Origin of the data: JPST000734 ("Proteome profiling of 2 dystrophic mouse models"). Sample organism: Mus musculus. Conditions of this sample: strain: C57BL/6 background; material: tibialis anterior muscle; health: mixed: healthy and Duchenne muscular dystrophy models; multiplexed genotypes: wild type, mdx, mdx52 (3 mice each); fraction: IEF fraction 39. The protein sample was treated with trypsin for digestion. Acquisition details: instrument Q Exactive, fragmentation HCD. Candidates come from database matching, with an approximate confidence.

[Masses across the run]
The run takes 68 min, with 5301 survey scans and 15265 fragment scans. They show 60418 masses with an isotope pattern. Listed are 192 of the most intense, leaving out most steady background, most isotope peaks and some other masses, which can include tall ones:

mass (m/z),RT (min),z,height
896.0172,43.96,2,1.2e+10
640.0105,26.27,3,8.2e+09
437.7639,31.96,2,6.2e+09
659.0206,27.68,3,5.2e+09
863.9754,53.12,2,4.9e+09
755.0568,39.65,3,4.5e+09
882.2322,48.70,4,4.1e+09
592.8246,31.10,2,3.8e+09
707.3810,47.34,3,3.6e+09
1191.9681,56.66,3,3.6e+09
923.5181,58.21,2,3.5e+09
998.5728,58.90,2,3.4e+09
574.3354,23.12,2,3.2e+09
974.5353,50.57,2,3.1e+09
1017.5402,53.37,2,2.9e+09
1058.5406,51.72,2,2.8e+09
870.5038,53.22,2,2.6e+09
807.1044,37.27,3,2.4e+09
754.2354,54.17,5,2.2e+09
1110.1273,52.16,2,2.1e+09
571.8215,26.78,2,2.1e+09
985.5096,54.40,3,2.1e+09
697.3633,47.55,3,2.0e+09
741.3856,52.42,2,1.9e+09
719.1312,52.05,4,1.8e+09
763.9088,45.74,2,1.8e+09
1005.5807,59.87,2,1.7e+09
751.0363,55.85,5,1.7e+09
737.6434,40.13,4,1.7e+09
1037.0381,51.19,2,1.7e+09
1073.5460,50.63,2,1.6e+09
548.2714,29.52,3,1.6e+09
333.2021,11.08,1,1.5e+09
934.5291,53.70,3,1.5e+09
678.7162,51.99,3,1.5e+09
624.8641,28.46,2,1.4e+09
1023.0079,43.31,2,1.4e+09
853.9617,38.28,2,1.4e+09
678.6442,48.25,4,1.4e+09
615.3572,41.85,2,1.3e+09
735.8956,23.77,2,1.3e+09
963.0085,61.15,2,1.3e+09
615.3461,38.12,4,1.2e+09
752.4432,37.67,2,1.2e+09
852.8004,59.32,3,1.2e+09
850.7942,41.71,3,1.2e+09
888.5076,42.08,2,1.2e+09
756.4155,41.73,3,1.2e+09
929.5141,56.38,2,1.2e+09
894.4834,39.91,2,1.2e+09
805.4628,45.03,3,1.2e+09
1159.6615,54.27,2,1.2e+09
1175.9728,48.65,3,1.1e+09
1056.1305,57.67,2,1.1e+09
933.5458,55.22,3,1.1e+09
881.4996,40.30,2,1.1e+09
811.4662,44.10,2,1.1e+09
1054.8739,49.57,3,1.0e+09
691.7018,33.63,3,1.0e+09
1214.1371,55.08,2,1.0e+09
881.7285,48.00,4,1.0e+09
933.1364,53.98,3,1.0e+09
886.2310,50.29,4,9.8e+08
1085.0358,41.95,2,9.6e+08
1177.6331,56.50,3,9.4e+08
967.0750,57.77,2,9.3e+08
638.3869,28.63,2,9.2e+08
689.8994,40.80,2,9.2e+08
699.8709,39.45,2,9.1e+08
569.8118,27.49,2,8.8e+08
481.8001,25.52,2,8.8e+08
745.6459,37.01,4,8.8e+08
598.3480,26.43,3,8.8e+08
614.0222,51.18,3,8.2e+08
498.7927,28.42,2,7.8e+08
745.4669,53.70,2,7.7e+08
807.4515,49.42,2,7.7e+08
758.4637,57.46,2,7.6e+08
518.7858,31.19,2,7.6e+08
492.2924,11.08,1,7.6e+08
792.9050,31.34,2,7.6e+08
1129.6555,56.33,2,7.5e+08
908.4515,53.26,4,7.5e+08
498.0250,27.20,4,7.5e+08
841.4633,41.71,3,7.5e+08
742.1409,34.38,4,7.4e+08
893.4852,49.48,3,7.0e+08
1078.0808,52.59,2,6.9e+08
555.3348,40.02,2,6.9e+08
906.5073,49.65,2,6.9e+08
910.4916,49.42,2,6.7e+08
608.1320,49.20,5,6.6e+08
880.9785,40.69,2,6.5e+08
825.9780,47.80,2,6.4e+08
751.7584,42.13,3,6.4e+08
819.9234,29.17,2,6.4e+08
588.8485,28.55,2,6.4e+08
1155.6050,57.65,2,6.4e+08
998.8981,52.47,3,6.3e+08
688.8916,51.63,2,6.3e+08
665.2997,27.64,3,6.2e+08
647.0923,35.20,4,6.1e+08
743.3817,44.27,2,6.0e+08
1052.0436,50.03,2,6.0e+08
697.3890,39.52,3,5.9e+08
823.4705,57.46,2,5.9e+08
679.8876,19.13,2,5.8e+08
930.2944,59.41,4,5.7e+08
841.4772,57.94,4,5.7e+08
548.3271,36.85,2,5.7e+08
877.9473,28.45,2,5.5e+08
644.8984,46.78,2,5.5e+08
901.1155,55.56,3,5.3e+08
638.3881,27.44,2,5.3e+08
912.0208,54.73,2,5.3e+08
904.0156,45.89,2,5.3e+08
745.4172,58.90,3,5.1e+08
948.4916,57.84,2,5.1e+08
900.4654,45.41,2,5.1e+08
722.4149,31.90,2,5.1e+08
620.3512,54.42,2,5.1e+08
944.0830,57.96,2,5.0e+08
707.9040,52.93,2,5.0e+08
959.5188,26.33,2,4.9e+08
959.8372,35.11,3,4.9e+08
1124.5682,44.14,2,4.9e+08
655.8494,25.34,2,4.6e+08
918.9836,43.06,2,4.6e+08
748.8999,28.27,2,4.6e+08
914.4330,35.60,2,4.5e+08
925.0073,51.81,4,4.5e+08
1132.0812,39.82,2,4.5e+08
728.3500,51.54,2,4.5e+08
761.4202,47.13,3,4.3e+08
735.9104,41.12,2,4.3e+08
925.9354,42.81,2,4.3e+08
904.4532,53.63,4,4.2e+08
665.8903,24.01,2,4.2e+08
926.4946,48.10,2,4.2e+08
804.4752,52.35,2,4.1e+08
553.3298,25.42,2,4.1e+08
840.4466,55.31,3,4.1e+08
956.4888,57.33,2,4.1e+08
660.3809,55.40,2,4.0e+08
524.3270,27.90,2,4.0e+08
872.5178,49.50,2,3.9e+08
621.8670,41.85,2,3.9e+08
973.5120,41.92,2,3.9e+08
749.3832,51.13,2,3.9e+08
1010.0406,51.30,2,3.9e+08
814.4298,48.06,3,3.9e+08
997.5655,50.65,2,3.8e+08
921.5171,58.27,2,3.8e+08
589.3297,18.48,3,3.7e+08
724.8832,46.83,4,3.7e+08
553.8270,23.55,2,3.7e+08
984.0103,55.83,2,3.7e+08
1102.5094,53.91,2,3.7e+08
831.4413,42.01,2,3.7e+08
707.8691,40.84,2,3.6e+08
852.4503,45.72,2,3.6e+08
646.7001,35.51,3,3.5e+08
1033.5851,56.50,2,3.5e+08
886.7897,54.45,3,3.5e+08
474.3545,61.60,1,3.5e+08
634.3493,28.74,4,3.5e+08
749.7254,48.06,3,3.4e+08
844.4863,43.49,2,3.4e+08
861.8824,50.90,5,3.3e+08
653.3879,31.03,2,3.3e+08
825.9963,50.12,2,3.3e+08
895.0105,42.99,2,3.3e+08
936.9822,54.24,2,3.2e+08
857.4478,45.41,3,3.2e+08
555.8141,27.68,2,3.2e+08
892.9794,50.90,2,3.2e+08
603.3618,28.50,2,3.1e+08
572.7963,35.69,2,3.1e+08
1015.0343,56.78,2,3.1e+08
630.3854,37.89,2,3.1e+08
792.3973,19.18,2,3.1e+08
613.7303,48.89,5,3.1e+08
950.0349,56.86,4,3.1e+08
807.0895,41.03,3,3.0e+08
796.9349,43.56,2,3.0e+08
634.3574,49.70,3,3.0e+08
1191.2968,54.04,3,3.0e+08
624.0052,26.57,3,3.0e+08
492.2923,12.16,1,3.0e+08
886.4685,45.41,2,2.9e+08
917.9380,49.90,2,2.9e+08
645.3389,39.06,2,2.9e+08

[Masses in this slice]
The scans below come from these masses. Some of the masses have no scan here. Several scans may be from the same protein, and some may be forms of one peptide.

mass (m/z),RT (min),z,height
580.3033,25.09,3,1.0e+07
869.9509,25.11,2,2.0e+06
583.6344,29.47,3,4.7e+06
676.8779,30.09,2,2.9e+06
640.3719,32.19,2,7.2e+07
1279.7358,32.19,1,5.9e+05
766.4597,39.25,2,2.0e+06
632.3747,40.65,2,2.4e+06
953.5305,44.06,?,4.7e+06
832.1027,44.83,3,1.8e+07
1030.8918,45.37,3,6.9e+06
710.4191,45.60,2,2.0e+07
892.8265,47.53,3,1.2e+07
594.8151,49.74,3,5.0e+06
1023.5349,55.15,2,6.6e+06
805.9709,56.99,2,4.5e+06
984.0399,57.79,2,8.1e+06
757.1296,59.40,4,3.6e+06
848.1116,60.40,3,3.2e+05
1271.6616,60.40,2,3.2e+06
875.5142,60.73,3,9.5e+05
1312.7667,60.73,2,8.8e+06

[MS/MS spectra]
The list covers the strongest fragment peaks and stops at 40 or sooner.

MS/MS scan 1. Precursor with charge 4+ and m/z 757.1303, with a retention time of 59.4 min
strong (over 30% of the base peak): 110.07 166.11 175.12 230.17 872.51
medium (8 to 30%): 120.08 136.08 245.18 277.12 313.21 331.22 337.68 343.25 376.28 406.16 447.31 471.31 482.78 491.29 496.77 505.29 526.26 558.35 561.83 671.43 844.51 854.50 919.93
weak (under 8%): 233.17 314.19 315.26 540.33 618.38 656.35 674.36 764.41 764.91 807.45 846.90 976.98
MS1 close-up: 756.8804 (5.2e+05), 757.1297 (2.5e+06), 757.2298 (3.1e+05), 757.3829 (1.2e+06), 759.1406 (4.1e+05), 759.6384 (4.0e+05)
Candidate: [+229.1629]-LQSLSNHLFEELAM[+15.9949]DVYDEVDRR at M+1 (99%)
Identified fragments: 175.12 y1, 331.22 y2, 166.11 y2^2+, 674.36 y5, 337.68 y5^2+, 526.26 y8^2+, 343.25 b1, 471.31 b2, 558.35 b3, 671.43 b4, 872.51 b6, 505.29 b7^2+, 561.83 b8^2+, 764.41 b11^2+, 313.21 y2-18, 314.19 y2-17, 656.35 y5-18, 540.33 b3-18, 854.50 b6-18, 496.77 b7-17^2+, 315.26 a1, 844.51 a6, 277.12 internal FE, 406.16 internal FEE, 110.07 immonium H, 120.08 immonium F, 136.08 immonium Y, 230.17 cleaved tag, 764.91 b11^2+ iso1

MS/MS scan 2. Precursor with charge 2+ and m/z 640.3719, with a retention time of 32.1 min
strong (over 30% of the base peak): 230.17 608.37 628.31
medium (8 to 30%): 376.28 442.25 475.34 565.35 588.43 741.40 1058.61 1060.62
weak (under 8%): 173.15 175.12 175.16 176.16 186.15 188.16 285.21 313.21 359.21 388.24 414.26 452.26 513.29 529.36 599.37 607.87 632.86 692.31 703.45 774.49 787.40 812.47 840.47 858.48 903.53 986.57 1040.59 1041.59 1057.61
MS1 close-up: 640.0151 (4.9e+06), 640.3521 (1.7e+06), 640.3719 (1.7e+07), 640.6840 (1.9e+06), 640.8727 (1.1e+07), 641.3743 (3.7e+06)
Candidate: [+229.1629]-M[+15.9949]EADLVK[+229.1629] (99%)
Identified fragments: 376.28 y1, 475.34 y2, 588.43 y3, 703.45 y4, 774.49 y5, 903.53 y6, 692.31 b4, 442.25 b2-64, 513.29 b3-64, 628.31 b4-64, 741.40 b5-64, 840.47 b6-64, 608.37 prec-64^2+, 230.17 cleaved tag

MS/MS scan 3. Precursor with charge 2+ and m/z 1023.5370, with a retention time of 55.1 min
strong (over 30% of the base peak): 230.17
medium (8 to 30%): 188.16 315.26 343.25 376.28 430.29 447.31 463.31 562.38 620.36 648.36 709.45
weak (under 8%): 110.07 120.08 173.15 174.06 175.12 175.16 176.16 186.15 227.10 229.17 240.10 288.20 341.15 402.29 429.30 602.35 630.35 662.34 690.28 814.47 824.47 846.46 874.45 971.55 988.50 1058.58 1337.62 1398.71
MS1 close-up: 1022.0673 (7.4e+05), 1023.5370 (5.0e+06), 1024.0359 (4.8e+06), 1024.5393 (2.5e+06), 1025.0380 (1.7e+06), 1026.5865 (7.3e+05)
Candidate: [+229.1629]-ISW[+31.9898]PENSFDFVSK[+229.1629] (90%)
Identified fragments: 376.28 y1, 463.31 y2, 562.38 y3, 709.45 y4, 824.47 y5, 971.55 y6, 1058.58 y7, 1398.71 y10, 343.25 b1, 430.29 b2, 648.36 b3, 874.45 b5, 988.50 b6, 1337.62 b9, 630.35 b3-18, 315.26 a1, 402.29 a2, 620.36 a3, 846.46 a5, 227.10 internal PE, 341.15 internal PEN, 690.28 internal PENSFD, 120.08 immonium F, 230.17 cleaved tag

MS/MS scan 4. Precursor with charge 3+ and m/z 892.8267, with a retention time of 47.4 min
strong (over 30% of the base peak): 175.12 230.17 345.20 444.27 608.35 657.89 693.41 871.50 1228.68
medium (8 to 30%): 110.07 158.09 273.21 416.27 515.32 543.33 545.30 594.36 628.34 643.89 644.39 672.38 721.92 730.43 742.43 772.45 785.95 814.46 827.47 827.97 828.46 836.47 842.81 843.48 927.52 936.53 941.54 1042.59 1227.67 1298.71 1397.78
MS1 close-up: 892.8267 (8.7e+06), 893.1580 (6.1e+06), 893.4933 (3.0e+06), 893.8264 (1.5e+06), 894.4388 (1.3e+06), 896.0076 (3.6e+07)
Candidate: [+229.1629]-DVVEK[+229.1629]GEVAGQTLSLM[+15.9949]EQLR (99%)
Identified fragments: 175.12 y1, 416.27 y3, 545.30 y4, 345.20 b1, 444.27 b2, 543.33 b3, 672.38 b4, 515.32 b5^2+, 608.35 b7^2+, 657.89 b8^2+, 693.41 b9^2+, 721.92 b10^2+, 785.95 b11^2+, 836.47 b12^2+, 936.53 b14^2+, 158.09 y1-17, 628.34 y5-64, 828.46 y7-64, 941.54 y8-64, 1042.59 y9-64, 1227.67 y11-64, 1298.71 y12-64, 1397.78 y13-64, 827.47 b12-18^2+, 927.52 b14-18^2+, 871.50 prec-64^3+, 230.17 cleaved tag, 827.97 b12-18^2+ iso1

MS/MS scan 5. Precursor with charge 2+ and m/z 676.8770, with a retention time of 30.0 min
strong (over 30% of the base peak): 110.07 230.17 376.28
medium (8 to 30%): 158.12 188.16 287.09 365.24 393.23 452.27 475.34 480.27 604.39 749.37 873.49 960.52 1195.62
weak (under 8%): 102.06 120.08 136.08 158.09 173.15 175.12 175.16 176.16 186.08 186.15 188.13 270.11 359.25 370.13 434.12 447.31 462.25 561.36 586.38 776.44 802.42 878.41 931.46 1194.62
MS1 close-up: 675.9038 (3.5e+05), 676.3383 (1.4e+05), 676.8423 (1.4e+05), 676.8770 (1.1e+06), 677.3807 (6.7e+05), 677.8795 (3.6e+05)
Candidate: [+229.1629]-YSPGDEVK[+229.1629] (99%)
Identified fragments: 376.28 y1, 475.34 y2, 604.39 y3, 776.44 y5, 873.49 y6, 960.52 y7, 393.23 b1, 480.27 b2, 749.37 b5, 878.41 b6, 359.25 y1-17, 586.38 y3-18, 462.25 b2-18, 365.24 a1, 452.27 a2, 270.11 internal PGD, 102.06 immonium E, 136.08 immonium Y, 230.17 cleaved tag

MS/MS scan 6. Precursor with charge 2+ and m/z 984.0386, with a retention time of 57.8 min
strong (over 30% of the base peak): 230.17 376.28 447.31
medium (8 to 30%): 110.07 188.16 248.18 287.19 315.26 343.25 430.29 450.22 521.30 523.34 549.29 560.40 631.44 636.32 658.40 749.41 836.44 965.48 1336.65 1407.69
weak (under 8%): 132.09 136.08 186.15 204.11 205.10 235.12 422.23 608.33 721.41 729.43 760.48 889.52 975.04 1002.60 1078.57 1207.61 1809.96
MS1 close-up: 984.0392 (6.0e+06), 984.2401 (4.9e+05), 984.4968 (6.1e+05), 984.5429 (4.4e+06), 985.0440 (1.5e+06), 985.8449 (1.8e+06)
Candidate: [+229.1629]-GM[+31.9898]VSLSEIEEALAK[+229.1629] (90%)
Identified fragments: 376.28 y1, 447.31 y2, 560.40 y3, 631.44 y4, 760.48 y5, 889.52 y6, 1002.60 y7, 287.19 b1, 450.22 b2, 549.29 b3, 636.32 b4, 749.41 b5, 836.44 b6, 965.48 b7, 1078.57 b8, 1207.61 b9, 1336.65 b10, 1407.69 b11, 430.29 y2-17, 422.23 a2, 521.30 a3, 608.33 a4, 721.41 a5, 975.04 prec-18^2+, 230.17 cleaved tag

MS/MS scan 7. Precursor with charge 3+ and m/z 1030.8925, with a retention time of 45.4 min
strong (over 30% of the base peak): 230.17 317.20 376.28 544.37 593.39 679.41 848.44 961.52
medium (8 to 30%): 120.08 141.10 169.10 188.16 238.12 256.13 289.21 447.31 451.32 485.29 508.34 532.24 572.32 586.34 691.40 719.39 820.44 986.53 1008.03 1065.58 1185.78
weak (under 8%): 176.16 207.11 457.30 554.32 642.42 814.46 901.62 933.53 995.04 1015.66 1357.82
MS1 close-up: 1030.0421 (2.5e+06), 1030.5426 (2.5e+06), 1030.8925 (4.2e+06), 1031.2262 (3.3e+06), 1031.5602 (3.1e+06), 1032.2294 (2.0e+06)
Candidate: [+229.1629]-SPASFEIPASTTEADGDGLNK[+229.1629]PAK[+229.1629] (99%)
Identified fragments: 376.28 y1, 447.31 y2, 544.37 y3, 901.62 y4, 451.32 y4^2+, 1015.66 y5, 508.34 y5^2+, 1185.78 y7, 593.39 y7^2+, 1357.82 y9, 679.41 y9^2+, 1065.58 y17^2+, 317.20 b1, 485.29 b3, 572.32 b4, 719.39 b5, 848.44 b6, 961.52 b7, 554.32 b4-18, 289.21 a1, 457.30 a3, 691.40 a5, 820.44 a6, 933.53 a7, 141.10 internal PA-28, 169.10 internal PA, 238.12 internal PAS-18, 256.13 internal PAS, 532.24 internal PASFE, 642.42 internal GLNK[+229.1629], 120.08 immonium F, 230.17 cleaved tag

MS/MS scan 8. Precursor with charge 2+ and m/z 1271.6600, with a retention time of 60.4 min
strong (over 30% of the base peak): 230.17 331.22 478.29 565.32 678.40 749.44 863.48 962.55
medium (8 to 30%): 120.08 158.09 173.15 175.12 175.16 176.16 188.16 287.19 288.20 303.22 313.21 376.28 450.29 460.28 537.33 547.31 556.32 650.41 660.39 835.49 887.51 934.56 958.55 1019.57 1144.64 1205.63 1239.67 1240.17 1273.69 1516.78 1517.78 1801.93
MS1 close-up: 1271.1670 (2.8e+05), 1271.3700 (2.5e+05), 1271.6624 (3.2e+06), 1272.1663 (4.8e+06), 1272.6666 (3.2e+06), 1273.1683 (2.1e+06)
Candidate: [+229.1629]-TFSLANVGADESVAFALANM[+15.9949]LR (99%)
Identified fragments: 175.12 y1, 288.20 y2, 331.22 b1, 478.29 b2, 565.32 b3, 678.40 b4, 749.44 b5, 863.48 b6, 962.55 b7, 1019.57 b8, 1205.63 b10, 158.09 y1-17, 556.32 y5-64, 887.51 y8-64, 958.55 y9-64, 1144.64 y11-64, 1273.69 y12-64, 1516.78 y15-64, 460.28 b2-18, 547.31 b3-18, 660.39 b4-18, 303.22 a1, 450.29 a2, 537.33 a3, 650.41 a4, 835.49 a6, 934.56 a7, 1239.67 prec-64^2+, 120.08 immonium F, 230.17 cleaved tag, 1240.17 prec-64^2+ iso1, 1517.78 y15-64 iso1

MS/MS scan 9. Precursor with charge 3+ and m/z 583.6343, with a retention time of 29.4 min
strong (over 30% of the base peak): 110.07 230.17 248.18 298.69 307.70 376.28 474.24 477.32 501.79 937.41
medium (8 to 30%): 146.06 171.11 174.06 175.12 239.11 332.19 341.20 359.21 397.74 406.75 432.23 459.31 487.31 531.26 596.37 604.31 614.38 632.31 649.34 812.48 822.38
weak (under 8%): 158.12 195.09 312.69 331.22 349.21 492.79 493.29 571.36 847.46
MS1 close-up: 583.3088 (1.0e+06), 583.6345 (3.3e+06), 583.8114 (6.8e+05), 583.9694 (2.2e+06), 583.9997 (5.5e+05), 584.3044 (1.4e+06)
Candidate: [+229.1629]-EDGTW[+3.9949]DPTHTK[+229.1629] (90%)
Identified fragments: 376.28 y1, 477.32 y2, 614.38 y3, 307.70 y3^2+, 812.48 y5, 406.75 y5^2+, 359.21 b1, 474.24 b2, 531.26 b3, 632.31 b4, 822.38 b5, 937.41 b6, 459.31 y2-18, 596.37 y3-18, 298.69 y3-18^2+, 349.21 y4-18^2+, 397.74 y5-18^2+, 331.22 a1, 604.31 a4, 239.11 internal TH, 110.07 immonium H, 230.17 cleaved tag

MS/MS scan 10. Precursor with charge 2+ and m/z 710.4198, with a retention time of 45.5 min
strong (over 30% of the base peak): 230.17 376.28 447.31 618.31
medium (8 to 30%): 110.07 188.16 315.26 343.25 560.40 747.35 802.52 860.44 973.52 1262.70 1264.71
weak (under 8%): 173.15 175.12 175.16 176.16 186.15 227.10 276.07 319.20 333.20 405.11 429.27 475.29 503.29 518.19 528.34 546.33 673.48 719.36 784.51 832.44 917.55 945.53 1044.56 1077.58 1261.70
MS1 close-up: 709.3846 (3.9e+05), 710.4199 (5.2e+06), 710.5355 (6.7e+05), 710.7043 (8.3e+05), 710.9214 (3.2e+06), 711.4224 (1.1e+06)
Candidate: [+229.1629]-IC[+57.0215]DELIAK[+229.1629] (99%)
Identified fragments: 376.28 y1, 447.31 y2, 560.40 y3, 673.48 y4, 802.52 y5, 917.55 y6, 1077.58 y7, 343.25 b1, 503.29 b2, 618.31 b3, 747.35 b4, 860.44 b5, 973.52 b6, 1044.56 b7, 784.51 y5-18, 315.26 a1, 475.29 a2, 719.36 a4, 832.44 a5, 945.53 a6, 276.07 internal C[+57.0215]D, 405.11 internal C[+57.0215]DE, 518.19 internal C[+57.0215]DEL, 230.17 cleaved tag

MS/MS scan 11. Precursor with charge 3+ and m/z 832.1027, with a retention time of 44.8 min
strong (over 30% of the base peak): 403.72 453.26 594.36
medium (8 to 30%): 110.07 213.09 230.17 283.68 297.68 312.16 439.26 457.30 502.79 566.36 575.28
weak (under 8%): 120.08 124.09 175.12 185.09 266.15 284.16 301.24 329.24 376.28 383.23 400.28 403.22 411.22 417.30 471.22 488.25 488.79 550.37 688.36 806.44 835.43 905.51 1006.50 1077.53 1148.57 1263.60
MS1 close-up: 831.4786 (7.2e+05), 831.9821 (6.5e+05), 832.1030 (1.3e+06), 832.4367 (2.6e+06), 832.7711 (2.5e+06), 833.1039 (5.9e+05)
Candidate: [+229.1629]-VAGHPDVVINN[+0.9840]AAGNFISPSER (95%); or [+229.1629]-VAGHPDVVIN[+0.9840]NAAGNFISPSER (5%)
The doubt is over which residue is modified.
Identified fragments (first sequence): 175.12 y1, 488.25 y4, 575.28 y5, 688.36 y6, 835.43 y7, 1006.50 y9, 1077.53 y10, 1148.57 y11, 1263.60 y12, 329.24 b1, 400.28 b2, 457.30 b3, 594.36 b4, 297.68 b4^2+, 806.44 b6, 403.72 b6^2+, 905.51 b7, 453.26 b7^2+, 502.79 b8^2+, 471.22 y4-17, 301.24 a1, 566.36 a4, 185.09 internal SP, 213.09 internal PD, 312.16 internal PDV, 411.22 internal PDVV, 110.07 immonium H, 120.08 immonium F, 230.17 cleaved tag

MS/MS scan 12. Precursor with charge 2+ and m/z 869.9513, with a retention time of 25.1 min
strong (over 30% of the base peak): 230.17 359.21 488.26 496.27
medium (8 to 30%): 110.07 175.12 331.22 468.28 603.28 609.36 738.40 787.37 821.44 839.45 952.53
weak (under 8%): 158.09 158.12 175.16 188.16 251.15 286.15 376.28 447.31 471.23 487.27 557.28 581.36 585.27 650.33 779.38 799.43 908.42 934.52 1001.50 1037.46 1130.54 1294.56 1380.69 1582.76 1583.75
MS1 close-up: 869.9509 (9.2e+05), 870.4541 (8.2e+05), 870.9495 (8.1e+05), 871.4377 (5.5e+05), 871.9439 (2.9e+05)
Candidate: [+229.1629]-EHLETLPSN[+0.9840]GQQR (99%)
Identified fragments: 175.12 y1, 488.26 y4, 603.28 y5, 787.37 y7, 1001.50 y9, 1130.54 y10, 1380.69 y12, 359.21 b1, 496.27 b2, 609.36 b3, 738.40 b4, 839.45 b5, 952.53 b6, 158.09 y1-17, 286.15 y2-17, 471.23 y4-17, 821.44 b5-18, 934.52 b6-18, 331.22 a1, 468.28 a2, 581.36 a3, 251.15 internal HL, 110.07 immonium H, 230.17 cleaved tag

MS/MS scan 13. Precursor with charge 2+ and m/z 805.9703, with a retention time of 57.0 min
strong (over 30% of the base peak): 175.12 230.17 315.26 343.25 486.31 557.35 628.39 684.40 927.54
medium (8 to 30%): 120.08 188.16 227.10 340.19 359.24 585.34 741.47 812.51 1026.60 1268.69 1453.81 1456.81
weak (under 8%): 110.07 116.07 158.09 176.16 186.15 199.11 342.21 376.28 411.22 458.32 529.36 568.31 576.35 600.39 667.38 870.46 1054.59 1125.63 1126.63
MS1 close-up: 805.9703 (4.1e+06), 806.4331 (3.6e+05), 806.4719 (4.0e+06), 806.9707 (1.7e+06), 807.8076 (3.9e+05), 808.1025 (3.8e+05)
Candidate: [+229.1629]-LE[+14.0157]AALADVPELAR (90%)
Identified fragments: 175.12 y1, 359.24 y3, 585.34 y5, 684.40 y6, 870.46 y8, 1054.59 y10, 1125.63 y11, 1268.69 y12, 343.25 b1, 486.31 b2, 557.35 b3, 628.39 b4, 741.47 b5, 812.51 b6, 927.54 b7, 1026.60 b8, 158.09 y1-17, 342.21 y3-17, 568.31 y5-17, 667.38 y6-17, 315.26 a1, 458.32 a2, 529.36 a3, 600.39 a4, 199.11 internal PE-28, 227.10 internal PE, 340.19 internal PEL, 411.22 internal PELA, 230.17 cleaved tag, 1126.63 y11 iso1

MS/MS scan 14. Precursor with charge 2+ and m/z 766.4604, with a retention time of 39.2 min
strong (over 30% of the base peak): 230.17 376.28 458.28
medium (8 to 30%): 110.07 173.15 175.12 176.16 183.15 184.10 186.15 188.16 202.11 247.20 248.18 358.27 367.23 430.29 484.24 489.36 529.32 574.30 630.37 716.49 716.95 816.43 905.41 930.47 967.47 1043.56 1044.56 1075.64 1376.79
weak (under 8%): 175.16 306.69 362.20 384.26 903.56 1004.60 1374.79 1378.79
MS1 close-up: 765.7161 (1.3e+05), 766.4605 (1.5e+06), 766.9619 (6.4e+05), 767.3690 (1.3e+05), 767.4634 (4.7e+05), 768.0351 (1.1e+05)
Candidate: [+229.1629]-K[+100.0160]ATADNLIK[+229.1629] (90%)
Identified fragments: 376.28 y1, 489.36 y2, 716.49 y4, 458.28 b1, 529.32 b2, 630.37 b3, 816.43 b5, 930.47 b6, 1043.56 b7, 358.27 y1-18, 430.29 a1, 230.17 cleaved tag, 1044.56 b7 iso1

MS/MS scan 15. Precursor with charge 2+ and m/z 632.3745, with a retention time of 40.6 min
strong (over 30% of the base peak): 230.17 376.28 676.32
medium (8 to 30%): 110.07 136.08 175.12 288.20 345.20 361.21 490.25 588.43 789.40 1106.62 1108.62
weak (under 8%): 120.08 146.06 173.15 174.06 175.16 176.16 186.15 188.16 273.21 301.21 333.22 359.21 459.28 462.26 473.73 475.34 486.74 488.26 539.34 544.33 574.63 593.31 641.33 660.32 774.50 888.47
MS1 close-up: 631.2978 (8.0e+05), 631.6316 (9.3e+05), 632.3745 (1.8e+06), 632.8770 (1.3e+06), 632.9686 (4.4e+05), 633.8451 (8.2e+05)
Compared with scan 2, the neutral mass is about 15.99 Da lighter. Shared peaks include scan 2's y1, y2, y3 and y5. Moved by the same mass: that scan's b4 to 676.32.
Candidate: [+229.1629]-MEADLVK[+229.1629] (98%)
Identified fragments: 376.28 y1, 475.34 y2, 588.43 y3, 774.50 y5, 361.21 b1, 490.25 b2, 676.32 b4, 789.40 b5, 888.47 b6, 333.22 a1, 462.26 a2, 230.17 cleaved tag

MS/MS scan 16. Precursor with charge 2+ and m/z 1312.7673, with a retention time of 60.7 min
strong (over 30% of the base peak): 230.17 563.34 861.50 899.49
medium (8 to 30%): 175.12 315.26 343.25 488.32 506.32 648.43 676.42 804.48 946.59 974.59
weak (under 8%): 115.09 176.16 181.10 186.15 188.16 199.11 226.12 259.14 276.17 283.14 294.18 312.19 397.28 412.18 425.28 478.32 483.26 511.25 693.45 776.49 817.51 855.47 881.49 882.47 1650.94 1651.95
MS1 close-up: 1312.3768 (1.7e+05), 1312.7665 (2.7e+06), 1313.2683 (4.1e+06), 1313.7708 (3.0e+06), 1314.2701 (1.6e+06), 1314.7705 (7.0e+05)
Candidate: [+229.1629]-LYGIQGIPTLIVLDPQGEVITR (99%)
Identified fragments: 175.12 y1, 276.17 y2, 488.32 y4, 899.49 y8, 1650.94 y15, 343.25 b1, 506.32 b2, 563.34 b3, 676.42 b4, 804.48 b5, 861.50 b6, 974.59 b7, 259.14 y2-17, 881.49 y8-18, 882.47 y8-17, 315.26 a1, 478.32 a2, 648.43 a4, 776.49 a5, 946.59 a7, 181.10 internal PT-18, 199.11 internal PT, 226.12 internal PQ, 283.14 internal PQG, 294.18 internal IPT-18, 312.19 internal IPT, 412.18 internal PQGE, 425.28 internal IPTL, 511.25 internal PQGEV, 230.17 cleaved tag, 1651.95 y15 iso1

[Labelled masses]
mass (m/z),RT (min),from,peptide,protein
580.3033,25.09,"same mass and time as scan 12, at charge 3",[+229.1629]-EHLETLPSN[+0.9840]GQQR,Tacc2
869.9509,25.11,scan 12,[+229.1629]-EHLETLPSN[+0.9840]GQQR,Tacc2
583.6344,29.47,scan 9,[+229.1629]-EDGTW[+3.9949]DPTHTK[+229.1629],Tacc2
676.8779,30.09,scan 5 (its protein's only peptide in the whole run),[+229.1629]-YSPGDEVK[+229.1629],Pdcd11 (rests on one peptide)
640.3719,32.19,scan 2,[+229.1629]-M[+15.9949]EADLVK[+229.1629],Qars1
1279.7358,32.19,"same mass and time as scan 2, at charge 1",[+229.1629]-M[+15.9949]EADLVK[+229.1629],Qars1
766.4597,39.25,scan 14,[+229.1629]-K[+100.0160]ATADNLIK[+229.1629],Eci1
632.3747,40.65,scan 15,[+229.1629]-MEADLVK[+229.1629],Qars1
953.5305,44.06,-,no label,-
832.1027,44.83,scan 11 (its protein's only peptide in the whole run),[+229.1629]-VAGHPDVVINN[+0.9840]AAGNFISPSER (site uncertain),Decr1 (rests on one peptide)
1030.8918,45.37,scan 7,[+229.1629]-SPASFEIPASTTEADGDGLNK[+229.1629]PAK[+229.1629],Tacc2
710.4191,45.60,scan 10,[+229.1629]-IC[+57.0215]DELIAK[+229.1629],Tacc2 (or a close relative)
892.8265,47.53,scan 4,[+229.1629]-DVVEK[+229.1629]GEVAGQTLSLM[+15.9949]EQLR,Qars1
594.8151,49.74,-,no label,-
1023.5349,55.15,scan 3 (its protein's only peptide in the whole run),[+229.1629]-ISW[+31.9898]PENSFDFVSK[+229.1629],Serhl (rests on one peptide)
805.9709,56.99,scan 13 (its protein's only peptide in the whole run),[+229.1629]-LE[+14.0157]AALADVPELAR,Gbe1 (rests on one peptide)
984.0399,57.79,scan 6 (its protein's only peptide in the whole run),[+229.1629]-GM[+31.9898]VSLSEIEEALAK[+229.1629],Map4 (rests on one peptide)
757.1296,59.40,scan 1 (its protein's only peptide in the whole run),[+229.1629]-LQSLSNHLFEELAM[+15.9949]DVYDEVDRR at M+1,Git2 (rests on one peptide)
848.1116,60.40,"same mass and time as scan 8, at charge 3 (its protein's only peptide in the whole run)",[+229.1629]-TFSLANVGADESVAFALANM[+15.9949]LR,Lmod3 (rests on one peptide)
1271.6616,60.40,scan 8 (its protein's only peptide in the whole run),[+229.1629]-TFSLANVGADESVAFALANM[+15.9949]LR,Lmod3 (rests on one peptide)
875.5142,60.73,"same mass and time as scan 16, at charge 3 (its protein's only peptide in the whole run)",[+229.1629]-LYGIQGIPTLIVLDPQGEVITR,Nxn (rests on one peptide)
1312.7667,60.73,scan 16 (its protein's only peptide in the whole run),[+229.1629]-LYGIQGIPTLIVLDPQGEVITR,Nxn (rests on one peptide)

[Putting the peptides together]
- Scans 2, 4 and 15: 2 peptides of Glutamine--tRNA ligase (Qars1, Q8BML9). These scans cover residues 181-187 and 206-225 of its 775 residues.
- Scans 7, 9, 10 and 12: 4 peptides of Transforming, acidic coiled-coil containing protein 2 (Tacc2, E9Q8T1). These scans cover residues 1528-1551, 2290-2313 and 2868-2875 of its 2879 residues. 1 of the peptides could also come from a close relative.